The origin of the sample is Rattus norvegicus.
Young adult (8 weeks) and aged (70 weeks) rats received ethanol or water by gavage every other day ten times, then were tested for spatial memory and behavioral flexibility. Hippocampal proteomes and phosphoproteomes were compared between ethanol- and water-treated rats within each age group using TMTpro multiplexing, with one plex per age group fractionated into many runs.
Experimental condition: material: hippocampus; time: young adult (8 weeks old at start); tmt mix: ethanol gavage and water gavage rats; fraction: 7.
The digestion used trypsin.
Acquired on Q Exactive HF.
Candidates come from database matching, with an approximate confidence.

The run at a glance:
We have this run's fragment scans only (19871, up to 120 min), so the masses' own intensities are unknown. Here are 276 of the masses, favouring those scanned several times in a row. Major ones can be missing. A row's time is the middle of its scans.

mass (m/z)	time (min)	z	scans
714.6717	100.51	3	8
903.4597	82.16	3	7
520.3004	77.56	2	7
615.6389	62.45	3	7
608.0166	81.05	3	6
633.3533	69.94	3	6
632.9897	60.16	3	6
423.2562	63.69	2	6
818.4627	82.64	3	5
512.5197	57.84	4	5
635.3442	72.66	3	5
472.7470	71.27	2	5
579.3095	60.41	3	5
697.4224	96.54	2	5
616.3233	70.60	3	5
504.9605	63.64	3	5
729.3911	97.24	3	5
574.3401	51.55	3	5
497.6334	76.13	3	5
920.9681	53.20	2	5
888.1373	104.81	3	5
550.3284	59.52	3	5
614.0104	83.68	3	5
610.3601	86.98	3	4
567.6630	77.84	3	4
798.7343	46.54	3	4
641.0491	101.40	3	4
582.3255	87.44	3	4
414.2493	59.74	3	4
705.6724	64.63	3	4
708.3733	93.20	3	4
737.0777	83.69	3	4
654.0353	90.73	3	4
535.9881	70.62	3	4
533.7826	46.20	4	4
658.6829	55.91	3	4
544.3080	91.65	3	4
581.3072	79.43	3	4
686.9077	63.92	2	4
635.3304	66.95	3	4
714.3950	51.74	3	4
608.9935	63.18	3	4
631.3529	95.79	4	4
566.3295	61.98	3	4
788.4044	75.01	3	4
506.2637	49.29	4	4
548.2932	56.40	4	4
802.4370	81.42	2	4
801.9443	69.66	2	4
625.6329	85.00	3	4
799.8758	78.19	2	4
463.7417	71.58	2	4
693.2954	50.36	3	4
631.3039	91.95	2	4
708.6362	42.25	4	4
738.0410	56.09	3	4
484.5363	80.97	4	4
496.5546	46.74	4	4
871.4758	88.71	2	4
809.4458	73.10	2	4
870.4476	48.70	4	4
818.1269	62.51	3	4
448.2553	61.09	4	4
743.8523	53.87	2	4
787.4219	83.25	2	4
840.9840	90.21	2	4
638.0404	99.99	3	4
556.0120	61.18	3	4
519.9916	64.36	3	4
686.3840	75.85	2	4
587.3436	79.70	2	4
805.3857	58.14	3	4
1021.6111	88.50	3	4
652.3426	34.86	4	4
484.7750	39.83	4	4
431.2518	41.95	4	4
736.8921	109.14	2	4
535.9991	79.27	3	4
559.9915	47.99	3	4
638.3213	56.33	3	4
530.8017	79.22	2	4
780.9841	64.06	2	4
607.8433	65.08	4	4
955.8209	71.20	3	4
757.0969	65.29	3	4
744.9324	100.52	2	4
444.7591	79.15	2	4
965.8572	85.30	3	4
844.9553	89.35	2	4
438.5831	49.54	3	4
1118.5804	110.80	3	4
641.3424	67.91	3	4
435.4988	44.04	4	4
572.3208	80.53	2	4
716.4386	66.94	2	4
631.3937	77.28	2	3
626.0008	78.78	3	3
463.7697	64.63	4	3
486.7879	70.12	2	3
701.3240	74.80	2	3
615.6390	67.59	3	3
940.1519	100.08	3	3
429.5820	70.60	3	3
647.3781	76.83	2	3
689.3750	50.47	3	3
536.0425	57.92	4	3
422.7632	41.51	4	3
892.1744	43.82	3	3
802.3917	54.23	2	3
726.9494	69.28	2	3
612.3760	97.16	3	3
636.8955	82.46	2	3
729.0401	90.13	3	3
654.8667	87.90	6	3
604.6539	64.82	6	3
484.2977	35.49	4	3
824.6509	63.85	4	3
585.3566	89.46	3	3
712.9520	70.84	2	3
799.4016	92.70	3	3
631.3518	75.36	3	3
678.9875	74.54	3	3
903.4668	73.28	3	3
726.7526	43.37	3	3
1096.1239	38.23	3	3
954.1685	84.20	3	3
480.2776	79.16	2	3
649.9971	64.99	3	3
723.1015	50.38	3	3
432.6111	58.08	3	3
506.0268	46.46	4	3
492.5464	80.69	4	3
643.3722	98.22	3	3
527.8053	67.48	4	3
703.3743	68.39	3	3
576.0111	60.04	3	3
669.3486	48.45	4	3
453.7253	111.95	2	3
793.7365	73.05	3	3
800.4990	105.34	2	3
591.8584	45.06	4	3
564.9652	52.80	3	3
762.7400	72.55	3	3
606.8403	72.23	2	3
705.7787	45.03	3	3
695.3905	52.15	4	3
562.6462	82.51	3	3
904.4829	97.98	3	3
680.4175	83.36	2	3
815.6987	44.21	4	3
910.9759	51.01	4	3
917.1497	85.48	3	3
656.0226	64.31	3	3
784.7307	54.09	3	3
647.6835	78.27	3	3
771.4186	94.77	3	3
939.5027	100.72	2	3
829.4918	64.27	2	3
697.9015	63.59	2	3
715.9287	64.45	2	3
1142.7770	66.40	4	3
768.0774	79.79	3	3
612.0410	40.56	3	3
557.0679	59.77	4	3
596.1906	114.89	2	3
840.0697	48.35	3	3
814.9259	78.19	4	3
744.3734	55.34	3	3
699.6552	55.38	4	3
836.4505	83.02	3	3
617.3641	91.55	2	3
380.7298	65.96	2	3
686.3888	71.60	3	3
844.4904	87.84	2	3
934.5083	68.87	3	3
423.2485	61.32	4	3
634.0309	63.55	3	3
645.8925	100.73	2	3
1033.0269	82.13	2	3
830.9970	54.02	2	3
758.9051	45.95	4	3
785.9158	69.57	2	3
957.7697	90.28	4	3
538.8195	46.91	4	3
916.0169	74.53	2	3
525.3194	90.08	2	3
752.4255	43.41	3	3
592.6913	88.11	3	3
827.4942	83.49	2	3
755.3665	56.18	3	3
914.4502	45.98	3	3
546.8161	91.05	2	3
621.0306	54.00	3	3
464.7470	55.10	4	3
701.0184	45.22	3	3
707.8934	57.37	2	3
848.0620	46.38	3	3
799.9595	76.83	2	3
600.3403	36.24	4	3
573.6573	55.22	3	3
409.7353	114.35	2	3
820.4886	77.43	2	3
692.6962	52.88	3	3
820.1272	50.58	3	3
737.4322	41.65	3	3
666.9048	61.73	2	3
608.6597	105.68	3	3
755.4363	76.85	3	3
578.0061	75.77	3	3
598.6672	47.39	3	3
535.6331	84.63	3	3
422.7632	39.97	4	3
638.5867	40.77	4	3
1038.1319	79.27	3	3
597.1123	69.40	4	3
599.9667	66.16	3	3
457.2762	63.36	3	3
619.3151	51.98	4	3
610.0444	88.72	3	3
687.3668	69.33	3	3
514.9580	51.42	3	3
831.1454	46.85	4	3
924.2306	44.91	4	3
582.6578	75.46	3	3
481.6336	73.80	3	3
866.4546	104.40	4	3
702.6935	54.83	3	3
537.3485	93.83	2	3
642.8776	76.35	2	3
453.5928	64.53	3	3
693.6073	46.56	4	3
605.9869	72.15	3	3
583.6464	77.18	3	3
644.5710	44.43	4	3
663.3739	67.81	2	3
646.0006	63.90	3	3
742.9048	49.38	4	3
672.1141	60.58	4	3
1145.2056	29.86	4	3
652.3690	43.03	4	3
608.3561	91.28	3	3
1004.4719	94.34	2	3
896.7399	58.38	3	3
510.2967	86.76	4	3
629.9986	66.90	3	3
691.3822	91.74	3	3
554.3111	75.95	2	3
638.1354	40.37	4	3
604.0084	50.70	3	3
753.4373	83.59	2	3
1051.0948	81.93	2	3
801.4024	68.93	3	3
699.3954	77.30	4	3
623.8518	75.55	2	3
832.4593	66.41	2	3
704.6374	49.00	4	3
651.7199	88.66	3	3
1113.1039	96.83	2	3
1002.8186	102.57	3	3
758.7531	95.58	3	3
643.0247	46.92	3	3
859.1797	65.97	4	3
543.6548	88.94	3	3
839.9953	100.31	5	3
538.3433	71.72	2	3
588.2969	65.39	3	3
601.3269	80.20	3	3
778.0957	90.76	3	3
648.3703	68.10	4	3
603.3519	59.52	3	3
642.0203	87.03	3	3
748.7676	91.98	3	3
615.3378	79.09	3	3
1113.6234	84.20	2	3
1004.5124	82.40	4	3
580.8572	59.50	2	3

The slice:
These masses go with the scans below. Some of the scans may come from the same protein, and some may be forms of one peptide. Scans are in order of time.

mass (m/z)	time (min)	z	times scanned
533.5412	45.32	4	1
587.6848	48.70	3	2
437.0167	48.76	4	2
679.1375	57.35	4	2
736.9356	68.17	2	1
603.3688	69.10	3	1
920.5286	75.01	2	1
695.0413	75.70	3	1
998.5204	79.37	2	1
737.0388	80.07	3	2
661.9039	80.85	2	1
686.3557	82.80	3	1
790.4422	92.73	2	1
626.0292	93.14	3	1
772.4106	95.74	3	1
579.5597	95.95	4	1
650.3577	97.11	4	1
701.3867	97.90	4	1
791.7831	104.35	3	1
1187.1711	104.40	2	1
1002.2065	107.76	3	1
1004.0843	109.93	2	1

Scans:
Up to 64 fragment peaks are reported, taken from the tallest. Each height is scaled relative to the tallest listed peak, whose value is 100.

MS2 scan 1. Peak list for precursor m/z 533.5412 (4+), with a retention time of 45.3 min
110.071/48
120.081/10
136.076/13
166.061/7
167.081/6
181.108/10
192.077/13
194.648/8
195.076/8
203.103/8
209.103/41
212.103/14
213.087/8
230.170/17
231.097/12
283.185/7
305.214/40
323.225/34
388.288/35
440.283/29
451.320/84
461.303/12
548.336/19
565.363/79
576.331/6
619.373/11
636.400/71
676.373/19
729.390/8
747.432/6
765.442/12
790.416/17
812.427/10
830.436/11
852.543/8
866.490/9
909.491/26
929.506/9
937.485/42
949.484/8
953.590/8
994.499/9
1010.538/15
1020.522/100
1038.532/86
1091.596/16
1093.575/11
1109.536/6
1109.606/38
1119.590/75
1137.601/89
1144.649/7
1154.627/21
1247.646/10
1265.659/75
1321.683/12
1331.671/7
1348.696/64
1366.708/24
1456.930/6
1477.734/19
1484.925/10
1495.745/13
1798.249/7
Top candidate: (+304.21)-AHYGGFTVQTEANK(+304.21) - high
Fragment annotation:
110.071  imm(H)
120.081  imm(F)
136.076  imm(Y)
203.103  TE-CO internal
213.087  TE-H2O internal
231.097  TE internal
283.185  y2 2+
305.214  intact tag
451.320  y1
548.336  y2-NH3
565.363  y2
619.373  y3-NH3
636.400  y3
676.373  b3
747.432  y4-H2O
765.442  y4
790.416  b5
866.490  y5
909.491  a6
937.485  b6
1010.538  a7
1020.522  b7-H2O
1038.532  b7
1109.606  a8
1119.590  b8-H2O
1137.601  b8
1247.646  b9-H2O
1265.659  b9
1348.696  b10-H2O
1366.708  b10
1477.734  b11-H2O
1495.745  b11

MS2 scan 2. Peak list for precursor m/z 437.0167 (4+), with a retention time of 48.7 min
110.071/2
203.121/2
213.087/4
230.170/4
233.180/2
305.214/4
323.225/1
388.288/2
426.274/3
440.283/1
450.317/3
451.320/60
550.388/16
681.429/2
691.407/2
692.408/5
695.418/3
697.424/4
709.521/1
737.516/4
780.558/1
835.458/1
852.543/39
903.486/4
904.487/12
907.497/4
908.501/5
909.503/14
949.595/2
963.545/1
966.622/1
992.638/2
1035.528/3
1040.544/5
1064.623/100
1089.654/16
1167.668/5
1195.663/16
Top candidate: (+304.21)-K(+304.21)DPDMVK(+304.21) - high
Fragment annotation:
213.087  DP internal
305.214  intact tag
451.320  y1
550.388  y2
681.429  y3
709.521  a1
737.516  b1
852.543  b2
949.595  b3
1064.623  b4
1167.668  a5
1195.663  b5

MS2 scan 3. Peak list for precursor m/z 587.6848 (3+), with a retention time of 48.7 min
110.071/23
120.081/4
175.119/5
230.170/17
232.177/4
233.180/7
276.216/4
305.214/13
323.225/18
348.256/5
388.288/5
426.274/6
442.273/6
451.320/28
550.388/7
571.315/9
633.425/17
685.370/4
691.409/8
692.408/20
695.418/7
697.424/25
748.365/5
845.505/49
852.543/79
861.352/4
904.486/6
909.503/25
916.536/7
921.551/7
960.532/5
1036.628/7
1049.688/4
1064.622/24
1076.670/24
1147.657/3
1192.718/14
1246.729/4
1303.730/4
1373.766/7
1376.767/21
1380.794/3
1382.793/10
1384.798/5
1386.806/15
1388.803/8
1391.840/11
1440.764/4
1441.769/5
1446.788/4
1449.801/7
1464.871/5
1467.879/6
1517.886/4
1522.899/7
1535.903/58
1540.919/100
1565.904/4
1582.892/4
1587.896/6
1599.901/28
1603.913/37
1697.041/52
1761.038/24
Compared with scan 2, this peptide measures about 15.99 Da heavier. Shared peaks include that scan's b2, b4, y1 and y2. Shifted by that mass: that scan's y3 to 697.424.
Top candidate: (+304.21)-K(+304.21)DPDM(+15.99)VK(+304.21) - high
Fragment annotation:
305.214  intact tag
451.320  y1
550.388  y2
633.425  y3-CH4SO
697.424  y3
845.505  y5-CH4SO
852.543  b2
909.503  y5
960.532  y6-CH4SO
1036.628  a4
1064.622  b4
1147.657  b5-CH4SO
1246.729  b6-CH4SO
1761.038  parent

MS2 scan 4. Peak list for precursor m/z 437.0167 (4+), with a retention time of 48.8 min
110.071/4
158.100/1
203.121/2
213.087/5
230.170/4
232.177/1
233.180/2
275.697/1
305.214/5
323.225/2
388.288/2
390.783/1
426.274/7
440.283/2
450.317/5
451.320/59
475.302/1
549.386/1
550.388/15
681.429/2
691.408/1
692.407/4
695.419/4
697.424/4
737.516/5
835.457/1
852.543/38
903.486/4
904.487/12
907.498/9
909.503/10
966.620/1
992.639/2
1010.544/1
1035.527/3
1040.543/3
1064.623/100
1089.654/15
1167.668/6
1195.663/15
Same precursor as scan 2 and at about the same time. The peaks in common include that scan's b1, b2, b4, b5, y1, y2 and y3.
Top candidate: (+304.21)-K(+304.21)DPDMVK(+304.21) - high
Fragment annotation:
213.087  DP internal
275.697  y2 2+
305.214  intact tag
451.320  y1
475.302  b3 2+
550.388  y2
681.429  y3
737.516  b1
852.543  b2
1064.623  b4
1167.668  a5
1195.663  b5

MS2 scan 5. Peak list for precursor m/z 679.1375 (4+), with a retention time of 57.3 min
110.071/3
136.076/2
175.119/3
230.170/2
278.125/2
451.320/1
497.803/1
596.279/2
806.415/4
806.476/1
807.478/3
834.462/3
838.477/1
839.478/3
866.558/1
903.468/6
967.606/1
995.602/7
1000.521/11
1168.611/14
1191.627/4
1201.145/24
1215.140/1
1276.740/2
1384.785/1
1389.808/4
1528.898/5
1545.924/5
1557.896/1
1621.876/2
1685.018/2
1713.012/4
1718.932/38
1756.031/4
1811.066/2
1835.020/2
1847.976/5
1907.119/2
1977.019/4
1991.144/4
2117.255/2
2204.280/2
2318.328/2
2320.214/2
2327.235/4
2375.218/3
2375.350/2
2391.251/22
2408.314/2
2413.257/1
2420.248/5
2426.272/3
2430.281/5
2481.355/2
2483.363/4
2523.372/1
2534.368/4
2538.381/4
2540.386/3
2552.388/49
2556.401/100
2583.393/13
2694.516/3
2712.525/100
Top candidate: (+304.21)-K(+304.21)EEPPSLRPAPPPISGGGYR - high
Fragment annotation:
136.076  imm(Y)
175.119  y1
596.279  y6
806.415  y8
866.558  b2
903.468  y9
967.606  a3
995.602  b3
1000.521  y10
1168.611  y12
1276.740  b6
1528.898  b8-NH3
1545.924  b8
1621.876  y16
1718.932  y17
1811.066  b11
1847.976  y18
1977.019  y19

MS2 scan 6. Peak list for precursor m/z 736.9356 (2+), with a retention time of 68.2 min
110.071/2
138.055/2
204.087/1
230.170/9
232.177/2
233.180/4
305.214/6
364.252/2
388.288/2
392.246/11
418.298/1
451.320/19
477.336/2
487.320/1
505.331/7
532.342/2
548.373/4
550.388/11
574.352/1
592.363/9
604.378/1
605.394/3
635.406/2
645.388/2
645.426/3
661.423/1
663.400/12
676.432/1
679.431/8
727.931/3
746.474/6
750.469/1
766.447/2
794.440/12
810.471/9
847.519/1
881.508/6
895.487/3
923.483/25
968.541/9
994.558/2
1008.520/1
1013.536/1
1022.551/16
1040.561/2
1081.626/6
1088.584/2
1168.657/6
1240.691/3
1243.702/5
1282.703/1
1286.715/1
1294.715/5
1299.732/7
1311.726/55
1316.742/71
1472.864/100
Top candidate: (+304.21)-SLSAMEVK(+304.21) - high
Fragment annotation:
305.214  intact tag
364.252  a1
392.246  b1
451.320  y1
477.336  a2
487.320  b2-H2O
505.331  b2
550.388  y2
574.352  b3-H2O
592.363  b3
635.406  a4
645.388  b4-H2O
661.423  y3-H2O
663.400  b4
679.431  y3
727.931  parent-H2O 2+
766.447  a5
794.440  b5
810.471  y4
881.508  y5
895.487  a6
923.483  b6
968.541  y6
994.558  a7
1022.551  b7
1081.626  y7
1472.864  parent

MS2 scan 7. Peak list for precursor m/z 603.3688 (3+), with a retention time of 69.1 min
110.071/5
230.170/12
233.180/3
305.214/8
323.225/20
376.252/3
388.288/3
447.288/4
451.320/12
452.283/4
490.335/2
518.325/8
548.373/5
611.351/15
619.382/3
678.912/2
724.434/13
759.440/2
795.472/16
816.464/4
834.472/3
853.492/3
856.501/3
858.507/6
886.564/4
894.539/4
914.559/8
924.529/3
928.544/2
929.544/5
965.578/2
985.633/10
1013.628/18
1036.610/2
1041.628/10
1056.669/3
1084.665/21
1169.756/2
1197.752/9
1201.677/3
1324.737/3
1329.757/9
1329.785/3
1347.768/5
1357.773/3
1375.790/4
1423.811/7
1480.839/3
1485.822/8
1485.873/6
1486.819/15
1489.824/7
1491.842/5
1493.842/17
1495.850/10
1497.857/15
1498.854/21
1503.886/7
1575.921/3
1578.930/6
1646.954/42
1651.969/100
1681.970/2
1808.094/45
Top candidate: (+304.21)-FK(+304.21)ELAC(+57.02)K(+304.21) - very low; else (+304.21)-FK(+304.21)EALC(+57.02)K(+304.21) - very low
Fragment annotation for the first candidate:
305.214  intact tag
451.320  y1
452.283  b1
611.351  y2
678.912  y6 2+
795.472  y4
985.633  a3
1013.628  b3
1169.756  a5
1197.752  b5
1329.785  a6
1357.773  b6
1808.094  parent

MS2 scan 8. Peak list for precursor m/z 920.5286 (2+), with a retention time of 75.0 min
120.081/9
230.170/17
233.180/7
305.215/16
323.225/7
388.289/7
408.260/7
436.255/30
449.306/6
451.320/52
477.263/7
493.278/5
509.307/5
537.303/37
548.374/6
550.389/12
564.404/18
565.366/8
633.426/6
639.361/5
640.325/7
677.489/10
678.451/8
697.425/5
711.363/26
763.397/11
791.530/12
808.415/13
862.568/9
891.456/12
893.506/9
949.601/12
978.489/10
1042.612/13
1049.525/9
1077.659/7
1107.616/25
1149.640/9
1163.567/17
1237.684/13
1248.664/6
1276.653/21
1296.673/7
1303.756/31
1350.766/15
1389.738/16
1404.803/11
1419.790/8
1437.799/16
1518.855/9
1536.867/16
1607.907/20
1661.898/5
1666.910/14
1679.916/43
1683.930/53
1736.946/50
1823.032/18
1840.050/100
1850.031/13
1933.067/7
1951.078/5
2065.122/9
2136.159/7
Top candidate: (+304.21)-MTPEQSANLLK(+304.21) - high
Fragment annotation:
305.215  intact tag
408.260  a1
436.255  b1
451.320  y1
509.307  a2
537.303  b2
564.404  y2
677.489  y3
763.397  b4
791.530  y4
862.568  y5
891.456  b5
949.601  y6
978.489  b6
1049.525  b7
1077.659  y7
1163.567  b8
1248.664  a9
1276.653  b9
1303.756  y9
1389.738  b10
1404.803  y10
1840.050  parent

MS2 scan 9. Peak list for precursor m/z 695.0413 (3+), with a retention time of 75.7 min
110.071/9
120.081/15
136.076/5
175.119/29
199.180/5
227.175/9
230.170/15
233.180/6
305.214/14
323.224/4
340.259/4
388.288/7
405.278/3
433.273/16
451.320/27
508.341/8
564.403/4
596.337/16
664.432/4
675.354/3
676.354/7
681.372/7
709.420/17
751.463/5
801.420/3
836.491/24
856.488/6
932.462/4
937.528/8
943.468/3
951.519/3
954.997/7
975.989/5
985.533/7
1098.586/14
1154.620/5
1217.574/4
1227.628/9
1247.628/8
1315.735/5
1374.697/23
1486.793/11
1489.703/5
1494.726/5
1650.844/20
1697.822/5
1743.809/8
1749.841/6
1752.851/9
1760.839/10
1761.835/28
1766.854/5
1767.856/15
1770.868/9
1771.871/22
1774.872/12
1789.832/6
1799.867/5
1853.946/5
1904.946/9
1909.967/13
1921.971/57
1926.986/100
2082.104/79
Top candidate: (+304.21)-QYIFEFDK(+304.21)NDR - high
Fragment annotation:
120.081  imm(F)
136.076  imm(Y)
175.119  y1
305.214  intact tag
405.278  a1
433.273  b1
596.337  b2
709.420  b3
836.491  y4
856.488  b4
951.519  y5
954.997  b10 2+
985.533  b5
1098.586  y6
1227.628  y7
1247.628  b7
1374.697  y8
1650.844  y10

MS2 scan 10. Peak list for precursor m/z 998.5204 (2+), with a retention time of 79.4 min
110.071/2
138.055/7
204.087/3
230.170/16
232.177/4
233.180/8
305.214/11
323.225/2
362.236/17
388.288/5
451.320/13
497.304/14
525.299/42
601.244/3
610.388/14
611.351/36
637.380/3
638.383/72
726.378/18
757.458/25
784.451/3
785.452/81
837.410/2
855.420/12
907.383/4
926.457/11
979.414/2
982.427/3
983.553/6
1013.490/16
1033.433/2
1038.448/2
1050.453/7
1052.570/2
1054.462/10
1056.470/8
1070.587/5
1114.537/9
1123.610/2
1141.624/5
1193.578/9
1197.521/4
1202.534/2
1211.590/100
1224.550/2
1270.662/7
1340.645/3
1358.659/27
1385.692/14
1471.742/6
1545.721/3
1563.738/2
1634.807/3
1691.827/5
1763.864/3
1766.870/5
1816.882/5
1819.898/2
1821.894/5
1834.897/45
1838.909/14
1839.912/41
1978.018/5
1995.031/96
Top candidate: (+304.21)-GYLFPTSAEDC(+57.02)K(+304.21) - high
Fragment annotation:
305.214  intact tag
362.236  b1
451.320  y1
497.304  a2
525.299  b2
601.244  PTSAED internal
610.388  a3
611.351  y2
638.383  b3
726.378  y3
757.458  a4
785.452  b4
837.410  y4-H2O
855.420  y4
926.457  y5
983.553  b6
1013.490  y6
1052.570  b7-H2O
1070.587  b7
1114.537  y7
1123.610  b8-H2O
1141.624  b8
1193.578  y8-H2O
1211.590  y8
1270.662  b9
1340.645  y9-H2O
1358.659  y9
1385.692  b10
1471.742  y10
1545.721  b11
1634.807  y11

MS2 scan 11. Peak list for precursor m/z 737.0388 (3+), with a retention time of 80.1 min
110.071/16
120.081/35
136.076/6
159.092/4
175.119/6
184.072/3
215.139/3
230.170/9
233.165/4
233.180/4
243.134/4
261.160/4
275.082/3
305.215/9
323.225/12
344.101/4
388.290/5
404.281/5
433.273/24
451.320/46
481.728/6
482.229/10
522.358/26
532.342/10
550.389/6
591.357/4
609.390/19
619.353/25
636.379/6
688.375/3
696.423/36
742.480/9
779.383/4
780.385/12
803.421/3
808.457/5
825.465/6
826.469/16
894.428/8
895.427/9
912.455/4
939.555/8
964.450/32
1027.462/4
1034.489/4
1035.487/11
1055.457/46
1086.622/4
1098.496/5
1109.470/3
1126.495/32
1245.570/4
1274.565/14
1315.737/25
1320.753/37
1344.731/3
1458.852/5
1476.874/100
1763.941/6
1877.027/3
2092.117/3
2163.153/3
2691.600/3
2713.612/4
Top candidate: (+304.21)-QWC(+57.02)NC(+57.02)AFLESSAK(+304.21) - high
Fragment annotation:
120.081  imm(F)
159.092  imm(W)
305.215  intact tag
433.273  b1
451.320  y1
522.358  y2
591.357  a2
609.390  y3
619.353  b2
696.423  y4
779.383  b3
825.465  y5

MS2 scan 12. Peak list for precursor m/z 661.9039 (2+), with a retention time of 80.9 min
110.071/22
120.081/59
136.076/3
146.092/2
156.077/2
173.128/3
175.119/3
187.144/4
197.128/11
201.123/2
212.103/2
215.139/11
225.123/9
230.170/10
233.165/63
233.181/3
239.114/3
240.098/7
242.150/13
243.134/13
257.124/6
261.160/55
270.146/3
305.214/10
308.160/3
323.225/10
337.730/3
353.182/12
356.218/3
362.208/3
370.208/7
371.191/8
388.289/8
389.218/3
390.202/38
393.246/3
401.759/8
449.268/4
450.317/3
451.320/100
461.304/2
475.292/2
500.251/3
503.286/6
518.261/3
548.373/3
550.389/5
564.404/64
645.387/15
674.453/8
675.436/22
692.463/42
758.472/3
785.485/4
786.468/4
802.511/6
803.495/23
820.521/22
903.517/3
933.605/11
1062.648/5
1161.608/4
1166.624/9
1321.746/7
Top candidate: FLELQQLK(+304.21) - high
Fragment annotation:
120.081  imm(F)
215.139  LE-CO internal
225.123  LE-H2O internal
233.165  a2
242.150  LQ internal
243.134  LE internal
257.124  QQ internal
261.160  b2
305.214  intact tag
353.182  ELQ-H2O internal
356.218  LEL internal
362.208  a3
370.208  LQQ internal
371.191  ELQ internal
390.202  b3
451.320  y1
475.292  a4
503.286  b4
564.404  y2
674.453  y3-H2O
675.436  y3-NH3
692.463  y3
802.511  y4-H2O
803.495  y4-NH3
820.521  y4
933.605  y5
1062.648  y6

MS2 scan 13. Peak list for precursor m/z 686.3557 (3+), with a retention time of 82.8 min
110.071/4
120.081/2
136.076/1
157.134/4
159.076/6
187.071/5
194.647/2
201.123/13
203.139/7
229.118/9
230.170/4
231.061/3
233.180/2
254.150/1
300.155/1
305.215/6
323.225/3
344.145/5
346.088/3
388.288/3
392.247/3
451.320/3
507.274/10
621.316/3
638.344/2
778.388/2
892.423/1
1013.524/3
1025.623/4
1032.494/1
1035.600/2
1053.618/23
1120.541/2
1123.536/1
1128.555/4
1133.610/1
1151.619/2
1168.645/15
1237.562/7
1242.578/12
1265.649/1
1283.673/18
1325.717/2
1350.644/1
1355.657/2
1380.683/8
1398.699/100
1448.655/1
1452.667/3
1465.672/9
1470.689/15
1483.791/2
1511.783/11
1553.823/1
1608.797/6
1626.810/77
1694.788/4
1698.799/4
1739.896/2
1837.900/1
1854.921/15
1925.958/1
Top candidate: (+304.21)-SDNK(+304.21)DDDIDIDAI - high
Fragment annotation:
159.076  DA-CO internal
187.071  DA internal
201.123  DI-CO internal
203.139  y2
229.118  DI internal
231.061  DD internal
300.155  y3-H2O
305.215  intact tag
344.145  DDI internal
346.088  DDD internal
392.247  b1
507.274  b2
621.316  b3
778.388  K(+304.21)DDD internal
1025.623  a4
1035.600  b4-H2O
1053.618  b4
1151.619  b5-NH3
1168.645  b5
1283.673  b6
1380.683  b7-H2O
1398.699  b7
1483.791  a8
1511.783  b8
1608.797  b9-H2O
1626.810  b9
1739.896  b10
1837.900  b11-NH3
1854.921  b11
1925.958  b12

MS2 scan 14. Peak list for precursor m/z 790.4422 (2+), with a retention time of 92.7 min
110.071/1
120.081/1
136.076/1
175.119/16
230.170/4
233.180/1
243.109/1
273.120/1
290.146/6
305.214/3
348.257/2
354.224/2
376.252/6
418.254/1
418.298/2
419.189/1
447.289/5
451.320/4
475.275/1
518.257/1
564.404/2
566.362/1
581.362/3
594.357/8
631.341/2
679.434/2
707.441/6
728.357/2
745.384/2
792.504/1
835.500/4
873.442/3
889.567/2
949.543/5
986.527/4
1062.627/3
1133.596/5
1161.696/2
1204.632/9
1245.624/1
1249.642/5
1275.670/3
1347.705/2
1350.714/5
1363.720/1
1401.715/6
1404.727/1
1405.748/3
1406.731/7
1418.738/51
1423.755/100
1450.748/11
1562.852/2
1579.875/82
Top candidate: (+304.21)-AAFLQNLVEDR - high
Fragment annotation:
120.081  imm(F)
175.119  y1
273.120  y2-NH3
290.146  y2
305.214  intact tag
348.257  a1
376.252  b1
419.189  y3
447.289  b2
518.257  y4
566.362  a3
594.357  b3
631.341  y5
707.441  b4
728.357  y6-NH3
745.384  y6
835.500  b5
873.442  y7
949.543  b6
986.527  y8
1062.627  b7
1133.596  y9
1161.696  b8
1204.632  y10
1579.875  parent

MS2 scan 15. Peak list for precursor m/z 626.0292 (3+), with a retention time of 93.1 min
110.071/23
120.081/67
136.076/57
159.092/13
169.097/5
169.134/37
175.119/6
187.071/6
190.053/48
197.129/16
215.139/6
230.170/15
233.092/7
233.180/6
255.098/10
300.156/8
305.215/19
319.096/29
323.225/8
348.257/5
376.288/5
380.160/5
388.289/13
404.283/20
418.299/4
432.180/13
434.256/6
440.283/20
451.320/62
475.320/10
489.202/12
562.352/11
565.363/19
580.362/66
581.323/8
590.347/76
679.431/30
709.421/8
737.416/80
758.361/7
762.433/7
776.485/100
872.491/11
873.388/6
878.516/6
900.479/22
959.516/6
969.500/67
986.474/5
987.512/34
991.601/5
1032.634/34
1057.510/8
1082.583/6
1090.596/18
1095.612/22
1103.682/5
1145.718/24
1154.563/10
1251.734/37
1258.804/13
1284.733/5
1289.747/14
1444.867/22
Top candidate: (+304.21)-VADFYSLPVEK(+304.21) - high
Fragment annotation:
120.081  imm(F)
136.076  imm(Y)
169.134  PV-CO internal
187.071  AD internal
197.129  PV internal
305.215  intact tag
376.288  a1
404.283  b1
451.320  y1
475.320  b2
562.352  a3
580.362  y2
590.347  b3
679.431  y3
709.421  a4
737.416  b4
776.485  y4
900.479  b5
959.516  a6
969.500  b6-H2O
987.512  b6
1082.583  b7-H2O

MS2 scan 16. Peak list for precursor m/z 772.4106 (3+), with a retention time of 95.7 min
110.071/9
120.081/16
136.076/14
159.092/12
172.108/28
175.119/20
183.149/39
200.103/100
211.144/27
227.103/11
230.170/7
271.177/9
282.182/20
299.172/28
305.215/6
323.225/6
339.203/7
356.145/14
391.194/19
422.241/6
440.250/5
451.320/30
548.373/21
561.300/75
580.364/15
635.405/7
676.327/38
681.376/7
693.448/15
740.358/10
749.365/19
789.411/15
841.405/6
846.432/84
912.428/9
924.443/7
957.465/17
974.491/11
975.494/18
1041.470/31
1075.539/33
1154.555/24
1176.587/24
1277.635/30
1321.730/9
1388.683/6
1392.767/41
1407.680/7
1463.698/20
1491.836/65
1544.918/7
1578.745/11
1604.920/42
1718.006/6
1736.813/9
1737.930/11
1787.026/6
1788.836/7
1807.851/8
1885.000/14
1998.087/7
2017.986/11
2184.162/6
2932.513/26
Top candidate: (+304.21)-EAEDYELPEEILEK(+304.21) - fairly high
Fragment annotation:
136.076  imm(Y)
305.215  intact tag
451.320  y1
561.300  y11 3+
580.364  y2
693.448  y3
749.365  b4
912.428  b5
1041.470  b6
1154.555  b7

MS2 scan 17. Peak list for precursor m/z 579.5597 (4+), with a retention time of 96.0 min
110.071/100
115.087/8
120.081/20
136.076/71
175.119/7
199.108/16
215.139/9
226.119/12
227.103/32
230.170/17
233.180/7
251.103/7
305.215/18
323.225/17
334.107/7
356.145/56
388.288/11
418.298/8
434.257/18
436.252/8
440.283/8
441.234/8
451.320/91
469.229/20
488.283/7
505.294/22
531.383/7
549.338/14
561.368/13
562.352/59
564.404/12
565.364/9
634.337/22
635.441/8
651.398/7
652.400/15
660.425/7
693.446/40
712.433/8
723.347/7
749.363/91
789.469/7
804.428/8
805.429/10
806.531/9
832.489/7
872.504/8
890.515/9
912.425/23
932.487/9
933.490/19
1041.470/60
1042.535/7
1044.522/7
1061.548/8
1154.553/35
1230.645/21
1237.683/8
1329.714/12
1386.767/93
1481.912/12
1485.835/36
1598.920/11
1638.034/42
Same neutral mass as scan 16, in a different charge state and at about the same time. Recurring here: that scan's b4, b5, b6, b7, y1 and y3.
Top candidate: (+304.21)-EAEDYELPEEILEK(+304.21) - high
Fragment annotation:
136.076  imm(Y)
199.108  PE-CO internal
227.103  PE internal
305.215  intact tag
356.145  PEE internal
434.257  b1
451.320  y1
469.229  ELPE internal
505.294  b2
562.352  y2-H2O
634.337  b3
693.446  y3
749.363  b4
806.531  y4
912.425  b5
932.487  y13-H2O 2+
1041.470  b6
1154.553  b7
1386.767  y9-NH3

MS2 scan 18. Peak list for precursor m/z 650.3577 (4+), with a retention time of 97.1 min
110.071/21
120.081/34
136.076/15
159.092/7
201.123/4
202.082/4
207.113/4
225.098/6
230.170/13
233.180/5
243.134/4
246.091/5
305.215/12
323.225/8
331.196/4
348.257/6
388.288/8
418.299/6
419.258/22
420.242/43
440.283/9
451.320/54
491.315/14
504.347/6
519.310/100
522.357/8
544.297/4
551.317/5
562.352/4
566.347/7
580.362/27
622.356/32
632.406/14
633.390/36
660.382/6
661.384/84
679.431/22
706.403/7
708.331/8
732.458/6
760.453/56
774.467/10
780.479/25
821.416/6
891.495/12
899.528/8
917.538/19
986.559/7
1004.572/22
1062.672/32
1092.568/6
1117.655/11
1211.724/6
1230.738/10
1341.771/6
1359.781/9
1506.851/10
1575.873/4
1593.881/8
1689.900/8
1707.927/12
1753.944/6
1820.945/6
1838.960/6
Top candidate: (+304.21)-NIEVMNSFELLSHTVEK(+304.21) - high
Fragment annotation:
110.071  imm(H)
120.081  imm(F)
201.123  LS internal
202.082  NS internal
225.098  SH internal
243.134  IE internal
246.091  MN internal
305.215  intact tag
419.258  b1
451.320  y1
504.347  a2
562.352  y2-H2O
580.362  y2
633.390  a3
661.384  b3
679.431  y3
732.458  a4
760.453  b4
780.479  y4
891.495  b5
899.528  y5-H2O
917.538  y5
986.559  y6-H2O
1004.572  y6
1092.568  b7
1117.655  y7
1230.738  y8
1341.771  y9-H2O
1359.781  y9
1506.851  y10
1575.873  y11-H2O
1593.881  y11
1689.900  y12-H2O
1707.927  y12
1820.945  y13-H2O
1838.960  y13

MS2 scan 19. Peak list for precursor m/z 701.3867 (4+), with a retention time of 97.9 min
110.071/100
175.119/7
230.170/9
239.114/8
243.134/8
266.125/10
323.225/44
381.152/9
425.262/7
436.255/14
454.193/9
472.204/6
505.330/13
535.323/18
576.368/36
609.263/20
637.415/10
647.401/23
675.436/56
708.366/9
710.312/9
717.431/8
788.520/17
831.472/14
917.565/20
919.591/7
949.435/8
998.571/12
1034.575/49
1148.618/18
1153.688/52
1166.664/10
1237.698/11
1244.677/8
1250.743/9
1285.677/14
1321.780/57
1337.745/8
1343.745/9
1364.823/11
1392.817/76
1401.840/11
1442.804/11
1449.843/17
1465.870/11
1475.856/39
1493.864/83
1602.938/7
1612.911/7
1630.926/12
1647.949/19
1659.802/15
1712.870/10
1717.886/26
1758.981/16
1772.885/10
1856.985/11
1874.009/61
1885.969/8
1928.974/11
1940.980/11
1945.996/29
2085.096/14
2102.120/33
Top candidate: (+304.21)-SIAVLELIC(+57.02)DVHNPGQDLVIHR - high
Fragment annotation:
110.071  imm(H)
175.119  y1
425.262  y3
505.330  b2
576.368  b3
637.415  y5
675.436  b4
788.520  b5
917.565  b6
1034.575  y9
1148.618  y10
1285.677  y11
1659.802  y14
1772.885  y15
1885.969  y16

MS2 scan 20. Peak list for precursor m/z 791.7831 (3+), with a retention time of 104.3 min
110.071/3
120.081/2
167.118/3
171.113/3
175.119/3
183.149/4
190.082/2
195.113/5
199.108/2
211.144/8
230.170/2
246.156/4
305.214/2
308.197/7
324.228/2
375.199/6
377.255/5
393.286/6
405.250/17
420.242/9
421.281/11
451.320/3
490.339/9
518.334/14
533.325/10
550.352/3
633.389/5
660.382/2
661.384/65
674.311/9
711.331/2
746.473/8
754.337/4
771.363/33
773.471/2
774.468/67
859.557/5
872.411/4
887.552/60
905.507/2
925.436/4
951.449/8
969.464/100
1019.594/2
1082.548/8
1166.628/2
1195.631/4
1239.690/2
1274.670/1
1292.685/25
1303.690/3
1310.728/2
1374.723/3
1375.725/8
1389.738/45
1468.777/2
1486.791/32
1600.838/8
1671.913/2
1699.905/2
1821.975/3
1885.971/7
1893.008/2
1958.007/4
Top candidate: (+304.21)-DLQILPPPLIPTPPSDEAR - high
Fragment annotation:
167.118  PP-CO internal
171.113  PT-CO internal
175.119  y1
183.149  LP-CO internal
195.113  PP internal
199.108  PT internal
211.144  LP internal
246.156  y2
305.214  intact tag
308.197  LPP internal
324.228  ILP internal
375.199  y3
405.250  LPPP internal
420.242  b1
421.281  ILPP internal
518.334  PPPLI internal
533.325  b2
633.389  a3
661.384  b3
674.311  y6
746.473  a4
754.337  y7-NH3
771.363  y7
774.468  b4
859.557  a5
872.411  y8
887.552  b5
951.449  y9-H2O
969.464  y9
1082.548  y10
1195.631  y11
1274.670  y12-H2O
1292.685  y12
1389.738  y13
1468.777  y14-H2O
1486.791  y14

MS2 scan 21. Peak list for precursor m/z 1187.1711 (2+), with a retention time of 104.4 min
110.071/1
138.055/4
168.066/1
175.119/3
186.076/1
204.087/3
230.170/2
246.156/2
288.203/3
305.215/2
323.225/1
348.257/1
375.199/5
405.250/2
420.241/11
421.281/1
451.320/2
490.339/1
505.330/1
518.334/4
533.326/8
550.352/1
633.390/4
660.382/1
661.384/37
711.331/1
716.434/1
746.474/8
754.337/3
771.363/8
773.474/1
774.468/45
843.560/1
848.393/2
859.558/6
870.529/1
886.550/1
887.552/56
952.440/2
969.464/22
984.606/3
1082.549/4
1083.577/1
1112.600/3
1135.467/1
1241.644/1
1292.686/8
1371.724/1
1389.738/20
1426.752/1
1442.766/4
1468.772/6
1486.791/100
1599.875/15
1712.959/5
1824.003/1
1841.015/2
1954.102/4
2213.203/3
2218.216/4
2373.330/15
Same neutral mass as scan 20, in a different charge state and at about the same time. Recurring here: scan 20's y2, y3, y7, y9, y10, y12, y13 and y14.
Top candidate: (+304.21)-DLQILPPPLIPTPPSDEAR - high
Fragment annotation:
175.119  y1
246.156  y2
305.215  intact tag
375.199  y3
405.250  LPPP internal
420.241  b1
421.281  ILPP internal
505.330  a2
518.334  PPPLI internal
533.326  b2
633.390  a3
661.384  b3
746.474  a4
754.337  y7-NH3
771.363  y7
774.468  b4
859.558  a5
870.529  b5-NH3
887.552  b5
952.440  y9-NH3
969.464  y9
984.606  b6
1082.549  y10
1292.686  y12
1371.724  y13-H2O
1389.738  y13
1468.772  y14-H2O
1486.791  y14
1599.875  y15
1712.959  y16
1824.003  y17-NH3
1841.015  y17
1954.102  y18
2373.330  parent

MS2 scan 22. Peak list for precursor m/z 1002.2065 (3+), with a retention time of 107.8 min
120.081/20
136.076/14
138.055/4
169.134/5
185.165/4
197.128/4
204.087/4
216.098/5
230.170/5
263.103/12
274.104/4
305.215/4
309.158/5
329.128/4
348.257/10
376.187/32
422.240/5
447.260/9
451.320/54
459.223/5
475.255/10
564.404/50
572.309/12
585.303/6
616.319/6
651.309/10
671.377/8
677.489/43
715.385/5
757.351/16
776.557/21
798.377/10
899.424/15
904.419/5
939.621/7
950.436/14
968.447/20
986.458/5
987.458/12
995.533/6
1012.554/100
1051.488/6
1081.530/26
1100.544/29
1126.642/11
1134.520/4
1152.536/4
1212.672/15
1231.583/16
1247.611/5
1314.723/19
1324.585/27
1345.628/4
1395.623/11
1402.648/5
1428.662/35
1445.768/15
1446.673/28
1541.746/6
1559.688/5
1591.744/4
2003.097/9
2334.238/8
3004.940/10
Top candidate: FDLVPVPPNLYGDFFTGDAYVILK(+304.21) - fairly high
Fragment annotation:
120.081  imm(F)
136.076  imm(Y)
263.103  b2
274.104  TGD internal
305.215  intact tag
309.158  PPN internal
376.187  b3
422.240  PPNL internal
447.260  a4
451.320  y1
475.255  b4
564.404  y2
572.309  b5
585.303  PPNLY internal
671.377  b6
677.489  y3
776.557  y4
939.621  y5
2334.238  y18

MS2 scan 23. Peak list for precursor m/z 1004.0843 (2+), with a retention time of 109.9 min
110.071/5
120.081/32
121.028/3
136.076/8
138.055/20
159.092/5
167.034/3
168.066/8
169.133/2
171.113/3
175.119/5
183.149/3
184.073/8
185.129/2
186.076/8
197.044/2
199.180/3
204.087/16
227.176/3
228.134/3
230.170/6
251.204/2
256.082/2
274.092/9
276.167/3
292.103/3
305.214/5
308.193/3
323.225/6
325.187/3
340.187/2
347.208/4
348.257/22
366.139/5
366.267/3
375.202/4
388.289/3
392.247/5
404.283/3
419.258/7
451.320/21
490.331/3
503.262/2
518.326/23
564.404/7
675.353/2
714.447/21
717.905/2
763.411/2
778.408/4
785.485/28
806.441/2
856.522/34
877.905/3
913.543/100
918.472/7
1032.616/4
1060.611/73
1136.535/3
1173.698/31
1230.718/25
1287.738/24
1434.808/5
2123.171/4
Top candidate: (+304.21)-NVPVAAGFLGGFLLGLAS - high
Fragment annotation:
120.081  imm(F)
171.113  VA internal
185.129  LA internal
199.180  LL-CO internal
227.176  LL internal
228.134  LGG internal
305.214  intact tag
375.202  GFLG internal
419.258  b1
490.331  a2
518.326  b2
714.447  b4
785.485  b5
856.522  b6
913.543  b7
1032.616  a8
1060.611  b8
1173.698  b9
1230.718  b10
1287.738  b11
1434.808  b12

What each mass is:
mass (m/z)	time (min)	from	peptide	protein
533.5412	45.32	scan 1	(+304.21)-AHYGGFTVQTEANK(+304.21)	Fgb
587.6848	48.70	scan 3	(+304.21)-K(+304.21)DPDM(+15.99)VK(+304.21)	Aars1
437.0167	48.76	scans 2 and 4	(+304.21)-K(+304.21)DPDMVK(+304.21)	Aars1
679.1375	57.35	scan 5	(+304.21)-K(+304.21)EEPPSLRPAPPPISGGGYR	Fgb
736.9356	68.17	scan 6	(+304.21)-SLSAMEVK(+304.21)	Aars1
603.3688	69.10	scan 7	(+304.21)-FK(+304.21)ELAC(+57.02)K(+304.21) (only a guess)	Aars1, if the peptide is right
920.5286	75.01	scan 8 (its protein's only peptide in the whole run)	(+304.21)-MTPEQSANLLK(+304.21)	Lcmt1 (rests on one peptide)
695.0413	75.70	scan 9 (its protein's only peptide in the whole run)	(+304.21)-QYIFEFDK(+304.21)NDR	Tenm4 (rests on one peptide)
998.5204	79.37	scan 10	(+304.21)-GYLFPTSAEDC(+57.02)K(+304.21)	Dhcr7
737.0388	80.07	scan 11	(+304.21)-QWC(+57.02)NC(+57.02)AFLESSAK(+304.21)	Rap1a
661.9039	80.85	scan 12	FLELQQLK(+304.21)	Dlgap3
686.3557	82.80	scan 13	(+304.21)-SDNK(+304.21)DDDIDIDAI	Eif5
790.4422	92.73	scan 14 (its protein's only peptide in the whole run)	(+304.21)-AAFLQNLVEDR	Sec24a (rests on one peptide)
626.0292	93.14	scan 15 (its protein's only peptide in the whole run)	(+304.21)-VADFYSLPVEK(+304.21)	Usp40 (rests on one peptide)
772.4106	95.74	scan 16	(+304.21)-EAEDYELPEEILEK(+304.21)	Dlgap3
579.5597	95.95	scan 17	(+304.21)-EAEDYELPEEILEK(+304.21)	Dlgap3
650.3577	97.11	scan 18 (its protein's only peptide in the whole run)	(+304.21)-NIEVMNSFELLSHTVEK(+304.21)	Cops6 (rests on one peptide)
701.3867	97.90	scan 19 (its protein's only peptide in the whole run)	(+304.21)-SIAVLELIC(+57.02)DVHNPGQDLVIHR	Gtf3c4 (rests on one peptide)
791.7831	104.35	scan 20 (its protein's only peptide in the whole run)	(+304.21)-DLQILPPPLIPTPPSDEAR	Snx15 (rests on one peptide)
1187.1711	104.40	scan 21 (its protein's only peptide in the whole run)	(+304.21)-DLQILPPPLIPTPPSDEAR	Snx15 (rests on one peptide)
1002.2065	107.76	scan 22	FDLVPVPPNLYGDFFTGDAYVILK(+304.21)	Gsn
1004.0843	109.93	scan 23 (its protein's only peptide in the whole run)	(+304.21)-NVPVAAGFLGGFLLGLAS	Fundc2 (rests on one peptide)

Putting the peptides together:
- Scans 1 and 5: 2 peptides of Fibrinogen beta chain (Fgb, P14480). These scans cover residues 41-60 and 342-355 of its 479 residues.
- Scans 2, 3, 4 and 6: 2 peptides of Alanine--tRNA ligase, cytoplasmic (Aars1, P50475). These scans cover residues 366-372 and 773-780 of its 968 residues. Scan 7 may belong here too.
- Scans 12, 16 and 17: 2 peptides of Disks large-associated protein 3 (Dlgap3, P97838). These scans cover residues 817-830 and 888-895 of its 977 residues.